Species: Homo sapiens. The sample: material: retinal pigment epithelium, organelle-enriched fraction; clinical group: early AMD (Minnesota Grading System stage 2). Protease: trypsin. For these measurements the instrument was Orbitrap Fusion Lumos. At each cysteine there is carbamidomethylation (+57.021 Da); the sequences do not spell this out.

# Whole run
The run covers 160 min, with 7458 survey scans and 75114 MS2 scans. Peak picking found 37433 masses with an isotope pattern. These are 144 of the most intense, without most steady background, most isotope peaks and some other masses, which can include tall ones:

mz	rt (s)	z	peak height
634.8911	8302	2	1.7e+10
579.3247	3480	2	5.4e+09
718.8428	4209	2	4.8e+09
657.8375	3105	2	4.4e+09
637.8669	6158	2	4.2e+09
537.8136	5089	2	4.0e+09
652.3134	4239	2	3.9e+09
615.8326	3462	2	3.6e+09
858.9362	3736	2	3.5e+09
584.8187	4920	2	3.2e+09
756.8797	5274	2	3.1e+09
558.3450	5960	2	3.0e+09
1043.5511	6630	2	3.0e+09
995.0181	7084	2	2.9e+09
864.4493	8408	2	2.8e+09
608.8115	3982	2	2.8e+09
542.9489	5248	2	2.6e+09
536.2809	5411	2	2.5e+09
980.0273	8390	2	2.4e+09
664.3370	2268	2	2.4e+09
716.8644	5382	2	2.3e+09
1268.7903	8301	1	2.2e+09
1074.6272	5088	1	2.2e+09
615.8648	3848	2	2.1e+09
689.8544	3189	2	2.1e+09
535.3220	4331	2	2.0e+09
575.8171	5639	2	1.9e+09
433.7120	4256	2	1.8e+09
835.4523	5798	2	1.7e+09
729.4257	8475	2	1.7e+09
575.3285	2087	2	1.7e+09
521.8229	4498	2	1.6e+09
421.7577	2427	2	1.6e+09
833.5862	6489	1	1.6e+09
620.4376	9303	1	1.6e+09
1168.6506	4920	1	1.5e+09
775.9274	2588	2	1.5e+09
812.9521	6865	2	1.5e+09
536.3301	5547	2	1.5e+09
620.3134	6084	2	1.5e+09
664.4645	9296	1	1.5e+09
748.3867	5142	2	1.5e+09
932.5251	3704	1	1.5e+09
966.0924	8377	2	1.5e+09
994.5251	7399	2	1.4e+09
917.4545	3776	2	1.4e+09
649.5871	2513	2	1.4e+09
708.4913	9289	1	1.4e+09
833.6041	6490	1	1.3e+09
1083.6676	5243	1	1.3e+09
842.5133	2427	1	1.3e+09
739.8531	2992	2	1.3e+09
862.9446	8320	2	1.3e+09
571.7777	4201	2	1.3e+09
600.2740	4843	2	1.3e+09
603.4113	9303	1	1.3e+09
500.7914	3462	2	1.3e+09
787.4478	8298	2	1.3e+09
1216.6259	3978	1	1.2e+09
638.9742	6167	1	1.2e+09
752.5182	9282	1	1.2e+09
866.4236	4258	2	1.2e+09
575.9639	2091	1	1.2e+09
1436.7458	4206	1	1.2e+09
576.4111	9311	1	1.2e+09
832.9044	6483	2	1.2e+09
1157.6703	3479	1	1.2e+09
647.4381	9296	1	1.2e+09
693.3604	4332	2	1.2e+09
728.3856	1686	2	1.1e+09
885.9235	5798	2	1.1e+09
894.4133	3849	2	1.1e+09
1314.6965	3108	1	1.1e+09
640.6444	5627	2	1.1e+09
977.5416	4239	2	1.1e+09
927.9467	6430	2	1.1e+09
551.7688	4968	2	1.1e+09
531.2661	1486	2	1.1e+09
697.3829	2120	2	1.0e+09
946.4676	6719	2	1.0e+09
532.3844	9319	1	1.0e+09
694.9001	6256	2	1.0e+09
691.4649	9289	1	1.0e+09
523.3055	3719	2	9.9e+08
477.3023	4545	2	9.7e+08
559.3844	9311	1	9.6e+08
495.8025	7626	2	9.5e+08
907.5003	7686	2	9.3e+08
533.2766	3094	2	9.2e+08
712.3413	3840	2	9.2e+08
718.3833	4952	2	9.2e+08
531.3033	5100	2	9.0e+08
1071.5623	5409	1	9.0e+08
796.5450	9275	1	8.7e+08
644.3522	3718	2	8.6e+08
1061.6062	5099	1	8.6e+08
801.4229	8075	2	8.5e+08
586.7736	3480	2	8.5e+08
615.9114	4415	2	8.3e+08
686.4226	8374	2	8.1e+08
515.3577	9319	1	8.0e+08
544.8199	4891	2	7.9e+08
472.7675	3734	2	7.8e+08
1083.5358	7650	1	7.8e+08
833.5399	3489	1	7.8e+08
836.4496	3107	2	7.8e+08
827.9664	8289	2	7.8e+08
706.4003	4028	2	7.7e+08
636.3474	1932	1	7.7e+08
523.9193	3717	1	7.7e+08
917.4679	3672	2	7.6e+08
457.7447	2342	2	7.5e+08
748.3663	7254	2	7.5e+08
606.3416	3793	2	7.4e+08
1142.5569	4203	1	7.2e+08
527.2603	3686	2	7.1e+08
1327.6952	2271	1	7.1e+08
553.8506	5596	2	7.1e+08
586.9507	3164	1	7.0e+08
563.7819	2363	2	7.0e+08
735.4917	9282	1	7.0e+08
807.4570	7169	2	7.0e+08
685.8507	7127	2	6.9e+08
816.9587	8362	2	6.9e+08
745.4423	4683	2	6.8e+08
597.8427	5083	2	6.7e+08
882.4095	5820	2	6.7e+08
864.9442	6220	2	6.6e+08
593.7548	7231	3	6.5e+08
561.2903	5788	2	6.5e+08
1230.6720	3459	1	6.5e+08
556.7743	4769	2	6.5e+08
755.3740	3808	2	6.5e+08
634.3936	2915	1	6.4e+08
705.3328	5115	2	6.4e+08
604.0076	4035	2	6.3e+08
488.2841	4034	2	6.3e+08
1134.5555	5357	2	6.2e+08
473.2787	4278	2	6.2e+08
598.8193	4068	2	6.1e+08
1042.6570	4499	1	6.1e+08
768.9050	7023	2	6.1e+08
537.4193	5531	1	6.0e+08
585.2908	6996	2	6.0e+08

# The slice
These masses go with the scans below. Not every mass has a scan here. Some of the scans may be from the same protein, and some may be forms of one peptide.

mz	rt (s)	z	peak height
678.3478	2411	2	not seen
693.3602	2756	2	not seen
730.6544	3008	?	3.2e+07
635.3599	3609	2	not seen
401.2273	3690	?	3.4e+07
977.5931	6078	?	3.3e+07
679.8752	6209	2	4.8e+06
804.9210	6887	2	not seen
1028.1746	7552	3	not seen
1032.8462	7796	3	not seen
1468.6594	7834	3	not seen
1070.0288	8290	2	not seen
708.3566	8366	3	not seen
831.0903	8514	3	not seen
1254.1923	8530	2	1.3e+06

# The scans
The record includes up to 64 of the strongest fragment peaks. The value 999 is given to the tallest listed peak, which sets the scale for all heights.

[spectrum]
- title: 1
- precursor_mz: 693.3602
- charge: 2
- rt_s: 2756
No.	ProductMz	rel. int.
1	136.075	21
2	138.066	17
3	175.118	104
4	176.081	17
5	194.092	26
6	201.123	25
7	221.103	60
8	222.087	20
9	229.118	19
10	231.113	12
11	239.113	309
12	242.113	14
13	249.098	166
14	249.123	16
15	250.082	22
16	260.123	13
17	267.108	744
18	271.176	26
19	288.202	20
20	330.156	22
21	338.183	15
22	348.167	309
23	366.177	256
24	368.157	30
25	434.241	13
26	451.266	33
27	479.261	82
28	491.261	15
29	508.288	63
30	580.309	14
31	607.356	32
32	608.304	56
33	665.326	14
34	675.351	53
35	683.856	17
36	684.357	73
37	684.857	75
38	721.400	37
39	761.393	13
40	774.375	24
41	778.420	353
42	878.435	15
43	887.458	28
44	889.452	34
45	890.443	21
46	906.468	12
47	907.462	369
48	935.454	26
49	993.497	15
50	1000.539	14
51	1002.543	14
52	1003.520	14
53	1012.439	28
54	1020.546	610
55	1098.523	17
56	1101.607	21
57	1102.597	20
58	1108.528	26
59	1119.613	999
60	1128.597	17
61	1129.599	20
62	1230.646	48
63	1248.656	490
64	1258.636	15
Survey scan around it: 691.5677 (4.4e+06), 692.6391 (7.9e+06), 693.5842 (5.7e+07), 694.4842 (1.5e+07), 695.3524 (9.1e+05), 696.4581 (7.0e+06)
Rank 1: HEVLEGNVGYLR
Probability correct: 99%
Other contenders: n/a
Source protein: Retinol-binding protein 3 (RBP3, P10745)
Fragment annotation: Imm-Y at 136.075, y1 at 175.118, EV-CO internal at 201.123, EV internal at 229.118, a2 at 239.113, b2-H2O at 249.098, b2 at 267.108, y2-NH3 at 271.176, y2 at 288.202, a3 at 338.183, b3-H2O at 348.167, b3 at 366.177, y3-NH3 at 434.241, y3 at 451.266, b4 at 479.261, y4-NH3 at 491.261, y4 at 508.288, a5 at 580.309, y5 at 607.356, b5 at 608.304, b6 at 665.326, prec-H2O^2 at 684.357, prec-H2O^2+i at 684.857, y6 at 721.400, y7-NH3 at 761.393, y7 at 778.420, b8 at 878.435, y8-H2O at 889.452, y8-NH3 at 890.443, y8 at 907.462, b9 at 935.454, y9-H2O at 1002.543, y9-NH3 at 1003.520, y9 at 1020.546, b10 at 1098.523, y10-H2O at 1101.607, y10-NH3 at 1102.597, y10 at 1119.613, y11-H2O at 1230.646, y11 at 1248.656

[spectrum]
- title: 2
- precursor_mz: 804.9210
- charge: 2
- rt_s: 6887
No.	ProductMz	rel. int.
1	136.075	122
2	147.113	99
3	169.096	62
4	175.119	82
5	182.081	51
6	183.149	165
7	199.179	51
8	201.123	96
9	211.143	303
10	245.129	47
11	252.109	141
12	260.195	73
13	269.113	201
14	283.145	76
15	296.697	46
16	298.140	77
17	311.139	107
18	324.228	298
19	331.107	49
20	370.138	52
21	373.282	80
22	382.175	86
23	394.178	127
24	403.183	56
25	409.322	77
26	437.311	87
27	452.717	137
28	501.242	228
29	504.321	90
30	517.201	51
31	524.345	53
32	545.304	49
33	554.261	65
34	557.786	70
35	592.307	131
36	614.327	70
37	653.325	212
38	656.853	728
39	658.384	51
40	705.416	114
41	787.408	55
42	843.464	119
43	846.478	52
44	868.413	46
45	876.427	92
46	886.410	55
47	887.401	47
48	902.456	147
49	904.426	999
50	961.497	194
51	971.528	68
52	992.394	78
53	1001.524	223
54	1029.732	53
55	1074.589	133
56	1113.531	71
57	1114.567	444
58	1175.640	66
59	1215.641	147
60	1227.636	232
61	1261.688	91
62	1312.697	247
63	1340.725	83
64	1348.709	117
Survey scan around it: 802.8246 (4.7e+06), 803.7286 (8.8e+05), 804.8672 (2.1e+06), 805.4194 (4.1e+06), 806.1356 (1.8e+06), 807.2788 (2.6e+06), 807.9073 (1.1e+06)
Rank 1: HNPGGPSSAVPLLLSY
Probability correct: 99%
Other contenders: n/a
Source protein: Retinol-binding protein 3 (RBP3, P10745)
Fragment annotation: Imm-Y at 136.075, y1 at 182.081, b2 at 252.109, y2 at 269.113, PLL internal at 324.228, b9-H2O^2 at 394.178, b9^2 at 403.183, PLLL internal at 437.311, b10^2 at 452.717, b11^2 at 501.242, PLLLS internal at 524.345, b12^2 at 557.786, b13^2 at 614.327, y6 at 705.416, a10 at 876.427, b10-H2O at 886.410, b10-NH3 at 887.401, b10 at 904.426, b12 at 1114.567, b13 at 1227.636, b14 at 1340.725

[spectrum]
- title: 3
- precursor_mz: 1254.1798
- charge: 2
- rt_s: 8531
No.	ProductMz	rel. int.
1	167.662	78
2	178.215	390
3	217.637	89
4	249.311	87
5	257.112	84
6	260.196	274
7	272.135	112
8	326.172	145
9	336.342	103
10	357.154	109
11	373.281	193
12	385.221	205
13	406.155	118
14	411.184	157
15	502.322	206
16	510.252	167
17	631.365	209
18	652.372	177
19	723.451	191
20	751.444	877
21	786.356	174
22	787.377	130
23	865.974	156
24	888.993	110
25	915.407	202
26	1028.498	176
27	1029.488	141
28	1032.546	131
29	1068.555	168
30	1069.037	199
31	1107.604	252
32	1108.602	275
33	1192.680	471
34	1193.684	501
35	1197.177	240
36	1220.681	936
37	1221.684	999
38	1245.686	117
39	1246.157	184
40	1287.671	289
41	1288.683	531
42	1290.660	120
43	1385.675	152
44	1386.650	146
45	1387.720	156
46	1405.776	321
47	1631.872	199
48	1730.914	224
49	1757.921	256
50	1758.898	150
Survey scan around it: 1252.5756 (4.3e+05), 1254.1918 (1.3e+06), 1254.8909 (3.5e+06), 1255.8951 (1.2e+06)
Rank 1: DRIPGIVPMQIPSPEVFEELIK
Probability correct: 90%
Other contenders: n/a
Source protein: Retinol-binding protein 3 (RBP3, P10745)
Fragment annotation: y2 at 260.196, b2 at 272.135, PEV internal at 326.172, y3 at 373.281, b3 at 385.221, PSPE internal at 411.184, y4 at 502.322, PSPEV internal at 510.252, y5 at 631.365, b6 at 652.372, a7 at 723.451, b7 at 751.444, b10 at 1107.604, b10+i at 1108.602, a11 at 1192.680, a11+i at 1193.684, b11 at 1220.681, b11+i at 1221.684, y11 at 1287.671

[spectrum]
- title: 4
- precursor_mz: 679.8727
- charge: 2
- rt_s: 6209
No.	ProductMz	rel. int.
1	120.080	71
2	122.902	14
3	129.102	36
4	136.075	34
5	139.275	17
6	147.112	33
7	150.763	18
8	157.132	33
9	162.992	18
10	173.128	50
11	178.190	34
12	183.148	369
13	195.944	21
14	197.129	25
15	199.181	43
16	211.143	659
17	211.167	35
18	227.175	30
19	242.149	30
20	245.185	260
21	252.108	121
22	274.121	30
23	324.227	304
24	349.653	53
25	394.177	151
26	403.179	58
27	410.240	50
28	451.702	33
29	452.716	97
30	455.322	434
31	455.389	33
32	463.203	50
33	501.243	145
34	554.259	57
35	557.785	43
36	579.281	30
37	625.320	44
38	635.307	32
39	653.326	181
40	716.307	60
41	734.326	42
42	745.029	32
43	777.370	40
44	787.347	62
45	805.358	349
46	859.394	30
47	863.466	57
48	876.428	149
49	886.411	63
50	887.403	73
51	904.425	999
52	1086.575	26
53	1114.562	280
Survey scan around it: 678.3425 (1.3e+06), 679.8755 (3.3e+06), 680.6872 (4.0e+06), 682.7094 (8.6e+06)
Relative to scan 2, this peptide measures about 250.10 Da lighter. Shared peaks include scan 2's b2, b9^2, b10, b10^2, b11^2, b12 and b12^2. Shifted by that mass: scan 2's y6 to 455.322 (y4 here).
Rank 1: HNPGGPSSAVPLLL
Probability correct: 99%
Other contenders: n/a
Source protein: Retinol-binding protein 3 (RBP3, P10745)
Fragment annotation: PL-CO internal at 183.148, VP internal at 197.129, PL internal at 211.143, y2-H2O at 227.175, y2 at 245.185, b2 at 252.108, PLL internal at 324.227, b9-H2O^2 at 394.177, b9^2 at 403.179, b10^2 at 452.716, y4 at 455.322, b5 at 463.203, b11^2 at 501.243, b12^2 at 557.785, b8-H2O at 716.307, b8 at 734.326, b9-H2O at 787.347, b9 at 805.358, a10 at 876.428, b10-H2O at 886.411, b10-NH3 at 887.403, b10 at 904.425, b12 at 1114.562

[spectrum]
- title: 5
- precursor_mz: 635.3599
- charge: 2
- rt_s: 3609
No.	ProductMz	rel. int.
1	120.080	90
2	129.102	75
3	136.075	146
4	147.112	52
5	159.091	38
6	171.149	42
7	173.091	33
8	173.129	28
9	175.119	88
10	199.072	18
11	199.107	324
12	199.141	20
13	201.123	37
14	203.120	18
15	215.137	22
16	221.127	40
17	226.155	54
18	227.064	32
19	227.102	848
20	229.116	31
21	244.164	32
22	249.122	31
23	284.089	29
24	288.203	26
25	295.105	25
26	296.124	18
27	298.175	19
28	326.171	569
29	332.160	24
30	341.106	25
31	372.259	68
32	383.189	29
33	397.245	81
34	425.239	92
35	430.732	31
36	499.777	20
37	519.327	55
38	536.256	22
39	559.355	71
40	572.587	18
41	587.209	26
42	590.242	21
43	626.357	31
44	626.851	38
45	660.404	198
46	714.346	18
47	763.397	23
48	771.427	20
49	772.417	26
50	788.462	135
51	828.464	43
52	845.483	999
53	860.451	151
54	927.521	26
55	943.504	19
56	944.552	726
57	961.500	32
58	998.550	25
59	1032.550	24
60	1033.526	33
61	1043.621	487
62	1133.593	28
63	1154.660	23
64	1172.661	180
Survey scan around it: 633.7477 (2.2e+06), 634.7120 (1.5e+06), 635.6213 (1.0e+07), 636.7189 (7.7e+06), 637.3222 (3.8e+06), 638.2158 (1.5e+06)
Rank 1: PEVVGQTSALLR
Probability correct: 99%
Other contenders: n/a
Source protein: Retinol-binding protein 3 (RBP3, P10745)
Fragment annotation: y1 at 175.119, a2 at 199.107, EV-CO internal at 201.123, b2 at 227.102, EV internal at 229.116, y2 at 288.203, a3 at 298.175, b3 at 326.171, a4 at 397.245, b4 at 425.239, y5 at 559.355, prec-H2O^2 at 626.357, prec-NH3^2 at 626.851, y6 at 660.404, y7 at 788.462, y8-NH3 at 828.464, y8 at 845.483, y9-NH3 at 927.521, y9 at 944.552, y10 at 1043.621, y11-H2O at 1154.660, y11 at 1172.661

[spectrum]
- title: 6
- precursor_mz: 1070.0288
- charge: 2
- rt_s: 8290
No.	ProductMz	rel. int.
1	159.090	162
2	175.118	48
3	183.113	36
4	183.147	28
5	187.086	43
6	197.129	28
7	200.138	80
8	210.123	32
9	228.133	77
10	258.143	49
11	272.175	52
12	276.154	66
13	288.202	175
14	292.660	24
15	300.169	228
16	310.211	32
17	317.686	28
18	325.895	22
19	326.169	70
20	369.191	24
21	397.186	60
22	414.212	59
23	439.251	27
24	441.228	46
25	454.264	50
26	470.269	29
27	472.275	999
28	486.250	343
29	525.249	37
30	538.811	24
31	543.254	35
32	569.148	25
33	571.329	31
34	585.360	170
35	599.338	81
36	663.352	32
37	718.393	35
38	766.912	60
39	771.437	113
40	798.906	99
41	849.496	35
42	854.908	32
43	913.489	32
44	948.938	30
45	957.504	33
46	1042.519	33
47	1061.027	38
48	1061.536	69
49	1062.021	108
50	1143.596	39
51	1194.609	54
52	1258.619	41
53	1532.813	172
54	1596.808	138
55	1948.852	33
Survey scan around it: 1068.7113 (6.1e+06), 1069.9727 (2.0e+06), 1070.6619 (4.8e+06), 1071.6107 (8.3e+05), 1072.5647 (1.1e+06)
Rank 1: QVWEPLQDTEHLIM[+15.9949]DLR
Probability correct: 99%
Other contenders: n/a
Source protein: Retinol-binding protein 3 (RBP3, P10745)
Fragment annotation: Imm-W at 159.090, y1 at 175.118, a2 at 200.138, b2-H2O at 210.123, b2 at 228.133, y2 at 288.202, b3-NH3 at 397.186, b3 at 414.212, b4-H2O at 525.249, b4 at 543.254, y5 at 663.352, y13^2 at 798.906, y7-CH4SO at 849.496, y14-NH3^2 at 854.908, y7 at 913.489, y8 at 1042.519, prec-H2O^2 at 1061.027, prec-NH3^2 at 1061.536, y9 at 1143.596, y10-CH4SO at 1194.609, y10 at 1258.619, y13 at 1596.808

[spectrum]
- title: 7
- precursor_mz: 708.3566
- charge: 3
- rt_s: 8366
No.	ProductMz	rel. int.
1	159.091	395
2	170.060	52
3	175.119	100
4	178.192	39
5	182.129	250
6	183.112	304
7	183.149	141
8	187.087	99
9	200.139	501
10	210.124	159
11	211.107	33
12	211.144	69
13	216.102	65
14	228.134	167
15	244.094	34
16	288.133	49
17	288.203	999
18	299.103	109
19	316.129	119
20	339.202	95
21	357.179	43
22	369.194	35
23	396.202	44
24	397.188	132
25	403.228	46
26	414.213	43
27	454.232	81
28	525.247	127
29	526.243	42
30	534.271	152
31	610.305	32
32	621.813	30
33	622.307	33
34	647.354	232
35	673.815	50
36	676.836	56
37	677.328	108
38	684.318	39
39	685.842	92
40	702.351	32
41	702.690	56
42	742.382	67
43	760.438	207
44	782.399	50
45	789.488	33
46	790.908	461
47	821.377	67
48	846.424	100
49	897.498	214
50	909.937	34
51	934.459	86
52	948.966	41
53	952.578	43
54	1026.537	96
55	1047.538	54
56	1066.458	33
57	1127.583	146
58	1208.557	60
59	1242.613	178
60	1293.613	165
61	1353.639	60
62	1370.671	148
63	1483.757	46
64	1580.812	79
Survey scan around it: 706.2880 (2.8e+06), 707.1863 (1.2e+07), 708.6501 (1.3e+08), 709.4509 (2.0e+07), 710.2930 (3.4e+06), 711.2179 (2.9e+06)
Against scan 6, this peptide measures about 16.00 Da lighter. The peaks in common include scan 6's b2, b3, y1 and y2. Moved by the same mass: scan 6's y5 to 647.354, y7 to 897.498, y8 to 1026.537, y9 to 1127.583, y10 to 1242.613.
Rank 1: QVWEPLQDTEHLIMDLR
Probability correct: 99%
Other contenders: n/a
Source protein: Retinol-binding protein 3 (RBP3, P10745)
Fragment annotation: Imm-W at 159.091, y1 at 175.119, PL-CO internal at 183.149, a2 at 200.139, b2-H2O at 210.124, b2-NH3 at 211.107, PL internal at 211.144, b2 at 228.134, QD internal at 244.094, WE-CO internal at 288.133, y2 at 288.203, WE internal at 316.129, PLQ internal at 339.202, LQD internal at 357.179, b3-H2O at 396.202, b3-NH3 at 397.188, y3 at 403.228, b3 at 414.213, PLQD internal at 454.232, b4-H2O at 525.247, y4 at 534.271, y10^2 at 621.813, y5 at 647.354, y11-H2O^2 at 676.836, y11-NH3^2 at 677.328, PLQDTE internal at 684.318, y11^2 at 685.842, prec-H2O^3 at 702.351, prec-H2O^3+i at 702.690, y12^2 at 742.382, y6 at 760.438, y13-NH3^2 at 782.399, y13^2 at 790.908, y14-H2O^2 at 846.424, y7 at 897.498, y8 at 1026.537, y9 at 1127.583, b10-H2O at 1208.557, y10 at 1242.613, y11-NH3 at 1353.639, y11 at 1370.671, y12 at 1483.757, y13 at 1580.812

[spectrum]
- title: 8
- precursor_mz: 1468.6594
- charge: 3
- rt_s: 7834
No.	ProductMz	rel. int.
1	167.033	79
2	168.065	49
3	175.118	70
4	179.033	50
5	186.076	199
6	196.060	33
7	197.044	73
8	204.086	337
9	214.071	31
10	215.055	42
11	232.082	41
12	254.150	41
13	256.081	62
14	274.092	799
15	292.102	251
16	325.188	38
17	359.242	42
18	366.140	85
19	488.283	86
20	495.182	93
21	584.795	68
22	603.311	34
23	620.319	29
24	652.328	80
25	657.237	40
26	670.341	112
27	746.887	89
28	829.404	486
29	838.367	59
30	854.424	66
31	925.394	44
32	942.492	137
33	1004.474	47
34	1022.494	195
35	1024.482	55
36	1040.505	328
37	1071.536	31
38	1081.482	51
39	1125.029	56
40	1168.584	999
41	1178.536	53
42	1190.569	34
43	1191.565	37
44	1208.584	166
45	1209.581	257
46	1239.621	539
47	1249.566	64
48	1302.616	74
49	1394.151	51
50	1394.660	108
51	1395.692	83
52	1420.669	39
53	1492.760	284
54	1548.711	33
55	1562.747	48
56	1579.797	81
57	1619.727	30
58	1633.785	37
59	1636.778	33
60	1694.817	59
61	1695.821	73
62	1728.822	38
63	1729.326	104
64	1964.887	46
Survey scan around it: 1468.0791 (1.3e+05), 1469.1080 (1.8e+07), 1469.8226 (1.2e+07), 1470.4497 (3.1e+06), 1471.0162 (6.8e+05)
Rank 1: AIGPTETPSWPAPDAAAEDSPGVAPELPEDEAIR, carrying O-linked sugar of composition HexNAc1Hex1NeuAc2 (+947.323 Da) at an undetermined site
Probability correct: 90%
Other contenders: n/a
Source protein: Retinol-binding protein 3 (RBP3, P10745)
Fragment annotation: HexNAc-2H2O at 168.065, y1 at 175.118, HexNAc-H2O at 186.076, HexNAc at 204.086, PGV internal at 254.150, NeuAc-H2O at 274.092, NeuAc at 292.102, PGVA internal at 325.188, y3 at 359.242, HexHexNAc at 366.140, y4 at 488.283, y10^2 at 584.795, y5 at 603.311, y11^2 at 620.319, b7-H2O at 652.328, HexHexNAcNeuAc at 657.237, b7 at 670.341, y14^2 at 746.887, y7 at 829.404, b9 at 854.424, y8 at 942.492, b10-H2O at 1022.494, b10 at 1040.505, y9 at 1071.536, y22^2 at 1125.029, y10 at 1168.584, b12-H2O at 1190.569, b12-H2O+i at 1191.565, b12 at 1208.584, y11 at 1239.621, y27^2 at 1394.151, y27^2+i at 1394.660, y13 at 1395.692, b14 at 1420.669, y14 at 1492.760, b16 at 1562.747, y15 at 1579.797, b17 at 1633.785, y32^2 at 1636.778, y16 at 1694.817, y16+i at 1695.821, Y0^2 at 1728.822, Y0^2+i at 1729.326, b20 at 1964.887

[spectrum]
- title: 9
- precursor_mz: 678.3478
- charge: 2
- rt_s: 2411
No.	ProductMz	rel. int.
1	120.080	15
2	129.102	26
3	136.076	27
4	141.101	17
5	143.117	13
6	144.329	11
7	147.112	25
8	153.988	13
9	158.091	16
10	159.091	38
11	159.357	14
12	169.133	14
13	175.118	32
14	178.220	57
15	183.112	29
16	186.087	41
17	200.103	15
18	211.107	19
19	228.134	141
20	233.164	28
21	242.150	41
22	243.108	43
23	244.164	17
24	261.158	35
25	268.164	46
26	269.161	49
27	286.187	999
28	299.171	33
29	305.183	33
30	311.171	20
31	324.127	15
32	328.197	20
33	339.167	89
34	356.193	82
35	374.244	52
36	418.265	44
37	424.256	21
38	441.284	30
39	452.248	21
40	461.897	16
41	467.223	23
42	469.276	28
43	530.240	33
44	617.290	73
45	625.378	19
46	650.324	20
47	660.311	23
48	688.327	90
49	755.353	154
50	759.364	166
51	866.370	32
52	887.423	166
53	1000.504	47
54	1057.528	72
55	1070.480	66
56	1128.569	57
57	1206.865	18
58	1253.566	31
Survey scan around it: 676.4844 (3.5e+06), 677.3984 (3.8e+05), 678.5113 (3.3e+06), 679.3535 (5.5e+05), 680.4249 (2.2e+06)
Rank 1: LNAGLQAASEDPR[+14.0157]
Probability correct: 65%
Other contenders: none of these 35%
Source protein: Retinol-binding protein 3 (RBP3, P10745), if the peptide is right
Fragment annotation: NA-CO internal at 158.091, NA internal at 186.087, QA internal at 200.103, b2-NH3 at 211.107, b2 at 228.134, LQ internal at 242.150, NAG internal at 243.108, y2-NH3 at 269.161, y2 at 286.187, b3 at 299.171, a4 at 328.197, b4-NH3 at 339.167, b4 at 356.193, a5 at 441.284, b5-NH3 at 452.248, b5 at 469.276, y5 at 617.290, y6 at 688.327, y7 at 759.364, y8 at 887.423, y9 at 1000.504, y10 at 1057.528, y11 at 1128.569

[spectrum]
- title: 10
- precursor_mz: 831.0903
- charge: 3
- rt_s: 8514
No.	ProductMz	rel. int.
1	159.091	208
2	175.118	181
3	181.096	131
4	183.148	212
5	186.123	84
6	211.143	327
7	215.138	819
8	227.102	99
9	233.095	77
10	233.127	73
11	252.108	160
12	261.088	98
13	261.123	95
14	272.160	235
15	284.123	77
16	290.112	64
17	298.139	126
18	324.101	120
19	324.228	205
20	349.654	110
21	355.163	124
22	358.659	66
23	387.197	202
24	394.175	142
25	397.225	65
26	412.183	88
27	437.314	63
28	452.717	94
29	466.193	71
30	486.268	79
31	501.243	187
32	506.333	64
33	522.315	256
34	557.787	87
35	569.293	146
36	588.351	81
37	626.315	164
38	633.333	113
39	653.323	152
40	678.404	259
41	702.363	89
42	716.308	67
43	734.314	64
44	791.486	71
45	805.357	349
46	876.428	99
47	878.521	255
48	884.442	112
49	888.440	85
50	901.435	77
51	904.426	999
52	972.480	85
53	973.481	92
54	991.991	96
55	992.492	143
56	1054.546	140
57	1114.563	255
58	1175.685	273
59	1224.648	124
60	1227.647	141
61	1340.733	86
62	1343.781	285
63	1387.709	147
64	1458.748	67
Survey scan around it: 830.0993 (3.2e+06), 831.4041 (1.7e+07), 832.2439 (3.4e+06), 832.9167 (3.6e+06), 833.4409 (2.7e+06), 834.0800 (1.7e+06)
Compared with scan 2, the neutral mass is about 882.42 Da heavier. Recurring here: scan 2's b2, b10, b10^2, b11^2, b12, b12^2, b13 and b14.
Rank 1: HNPGGPSSAVPLLLSYFQGPEAGPV
Probability correct: 99%
Other contenders: n/a
Source protein: Retinol-binding protein 3 (RBP3, P10745)
Fragment annotation: PL-CO internal at 183.148, PL internal at 211.143, y2 at 215.138, PE internal at 227.102, b2 at 252.108, y3 at 272.160, GPE internal at 284.123, PEA internal at 298.139, PLL internal at 324.228, GPEA internal at 355.163, b8-H2O^2 at 358.659, b9-H2O^2 at 394.175, QGPE internal at 412.183, PLLL internal at 437.314, b10^2 at 452.717, b11^2 at 501.243, b12^2 at 557.787, y6 at 569.293, y7 at 626.315, b8-H2O at 716.308, b8 at 734.314, b9 at 805.357, a10 at 876.428, y9 at 901.435, b10 at 904.426, b12 at 1114.563, b13 at 1227.647, b14 at 1340.733

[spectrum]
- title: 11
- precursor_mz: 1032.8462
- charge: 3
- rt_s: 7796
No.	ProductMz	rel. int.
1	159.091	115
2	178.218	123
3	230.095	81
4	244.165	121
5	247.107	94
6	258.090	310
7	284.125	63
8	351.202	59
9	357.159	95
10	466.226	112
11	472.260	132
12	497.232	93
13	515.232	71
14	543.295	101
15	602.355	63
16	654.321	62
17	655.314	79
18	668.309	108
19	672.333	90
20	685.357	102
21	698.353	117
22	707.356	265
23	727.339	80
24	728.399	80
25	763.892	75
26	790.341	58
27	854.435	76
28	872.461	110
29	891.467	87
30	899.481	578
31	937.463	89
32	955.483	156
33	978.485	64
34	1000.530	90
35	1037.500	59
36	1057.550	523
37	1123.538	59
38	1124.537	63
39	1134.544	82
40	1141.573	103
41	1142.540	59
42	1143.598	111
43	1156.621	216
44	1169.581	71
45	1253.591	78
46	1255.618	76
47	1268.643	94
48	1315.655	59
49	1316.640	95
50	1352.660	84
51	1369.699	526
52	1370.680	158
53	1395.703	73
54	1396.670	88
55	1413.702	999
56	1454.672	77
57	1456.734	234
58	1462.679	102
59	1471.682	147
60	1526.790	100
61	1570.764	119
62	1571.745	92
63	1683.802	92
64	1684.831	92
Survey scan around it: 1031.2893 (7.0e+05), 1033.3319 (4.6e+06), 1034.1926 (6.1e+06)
Rank 1: SLGPLGGGSQTWEGSGVLPCVGTPAEQALE[+14.0157]K
Probability correct: 35%
Other contenders: none of these 65%
Source protein: Retinol-binding protein 3 (RBP3, P10745), if the peptide is right
Fragment annotation: Imm-W at 159.091, PC-CO internal at 230.095, PC internal at 258.090, PCV internal at 357.159, PAEQA internal at 497.232, y5 at 602.355, y13-H2O^2 at 698.353, y13^2 at 707.356, y14^2 at 763.892, b10 at 854.435, y8 at 899.481, b11-H2O at 937.463, b11 at 955.483, y19^2 at 978.485, y9 at 1000.530, y10 at 1057.550, b12-H2O at 1123.538, b12-NH3 at 1124.537, b12 at 1141.573, y11 at 1156.621, b13-NH3 at 1253.591, y12 at 1316.640, y13-H2O at 1395.703, y13 at 1413.702, b16-NH3 at 1454.672, b16 at 1471.682, y14 at 1526.790, b17 at 1570.764

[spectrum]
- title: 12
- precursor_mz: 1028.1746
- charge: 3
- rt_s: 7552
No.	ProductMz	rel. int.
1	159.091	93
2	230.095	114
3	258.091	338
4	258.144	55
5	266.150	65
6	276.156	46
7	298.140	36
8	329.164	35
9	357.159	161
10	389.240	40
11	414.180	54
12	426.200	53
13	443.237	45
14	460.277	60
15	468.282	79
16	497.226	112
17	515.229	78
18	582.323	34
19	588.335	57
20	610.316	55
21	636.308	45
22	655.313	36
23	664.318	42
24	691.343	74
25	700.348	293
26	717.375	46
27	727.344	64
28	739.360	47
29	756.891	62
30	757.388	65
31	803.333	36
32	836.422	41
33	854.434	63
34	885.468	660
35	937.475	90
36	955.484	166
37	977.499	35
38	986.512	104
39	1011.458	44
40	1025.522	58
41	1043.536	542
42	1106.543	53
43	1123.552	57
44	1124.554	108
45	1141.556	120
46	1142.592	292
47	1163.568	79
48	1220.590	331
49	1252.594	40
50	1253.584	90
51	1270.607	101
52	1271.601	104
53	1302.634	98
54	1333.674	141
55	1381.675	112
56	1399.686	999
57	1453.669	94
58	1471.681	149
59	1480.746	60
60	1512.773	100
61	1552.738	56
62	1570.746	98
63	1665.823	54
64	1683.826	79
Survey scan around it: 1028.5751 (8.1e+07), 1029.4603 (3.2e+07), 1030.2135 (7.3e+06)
Rank 1: SLGPLGGGSQTWEGSGVLPCVGTPAEQALEK
Probability correct: 99%
Other contenders: n/a
Source protein: Retinol-binding protein 3 (RBP3, P10745)
Fragment annotation: Imm-W at 159.091, PC-CO internal at 230.095, PC internal at 258.091, b3 at 258.144, y2 at 276.156, PAE internal at 298.140, PCV internal at 357.159, y3 at 389.240, PCVG internal at 414.180, PAEQ internal at 426.200, y8^2 at 443.237, y4 at 460.277, b5 at 468.282, PCVGT internal at 515.229, b7 at 582.323, y5 at 588.335, PAEQAL internal at 610.316, y13-H2O^2 at 691.343, y13^2 at 700.348, y6 at 717.375, y14^2 at 756.891, y14^2+i at 757.388, b10-H2O at 836.422, b10 at 854.434, y8 at 885.468, b11-H2O at 937.475, b11 at 955.484, y9 at 986.512, y10-H2O at 1025.522, y10 at 1043.536, y21-NH3^2 at 1106.543, b12-H2O at 1123.552, b12 at 1141.556, b13-H2O at 1252.594, b13-NH3 at 1253.584, b13 at 1270.607, b13+i at 1271.601, y12 at 1302.634, y13-H2O at 1381.675, y13 at 1399.686, b16-H2O at 1453.669, b16 at 1471.681, y14 at 1512.773, b17-H2O at 1552.738, b17 at 1570.746, b18-H2O at 1665.823, b18 at 1683.826

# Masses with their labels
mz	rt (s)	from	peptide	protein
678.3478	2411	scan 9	LNAGLQAASEDPR[+14.0157] (uncertain)	RBP3, if the peptide is right
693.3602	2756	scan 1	HEVLEGNVGYLR	RBP3
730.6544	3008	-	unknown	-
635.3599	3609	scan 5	PEVVGQTSALLR	RBP3
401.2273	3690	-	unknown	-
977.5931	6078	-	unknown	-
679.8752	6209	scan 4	HNPGGPSSAVPLLL	RBP3
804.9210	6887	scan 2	HNPGGPSSAVPLLLSY	RBP3
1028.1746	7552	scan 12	SLGPLGGGSQTWEGSGVLPCVGTPAEQALEK	RBP3
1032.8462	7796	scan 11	SLGPLGGGSQTWEGSGVLPCVGTPAEQALE[+14.0157]K (only a guess)	RBP3, if the peptide is right
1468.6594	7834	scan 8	AIGPTETPSWPAPDAAAEDSPGVAPELPEDEAIR, carrying O-linked sugar of composition HexNAc1Hex1NeuAc2 (+947.323 Da) at an undetermined site	RBP3
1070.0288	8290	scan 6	QVWEPLQDTEHLIM[+15.9949]DLR	RBP3
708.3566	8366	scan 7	QVWEPLQDTEHLIMDLR	RBP3
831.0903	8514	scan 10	HNPGGPSSAVPLLLSYFQGPEAGPV	RBP3
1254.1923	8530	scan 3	DRIPGIVPMQIPSPEVFEELIK	RBP3

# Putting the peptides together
- Scans 1, 2, 3, 4, 5, 6, 7, 8, 10 and 12: 9 peptides of Retinol-binding protein 3 (RBP3, P10745). These scans cover residues 123-134, 285-315, 389-422, 463-504, 654-665 and 1009-1030 of its 1247 residues. Scans 9 and 11 may belong here too.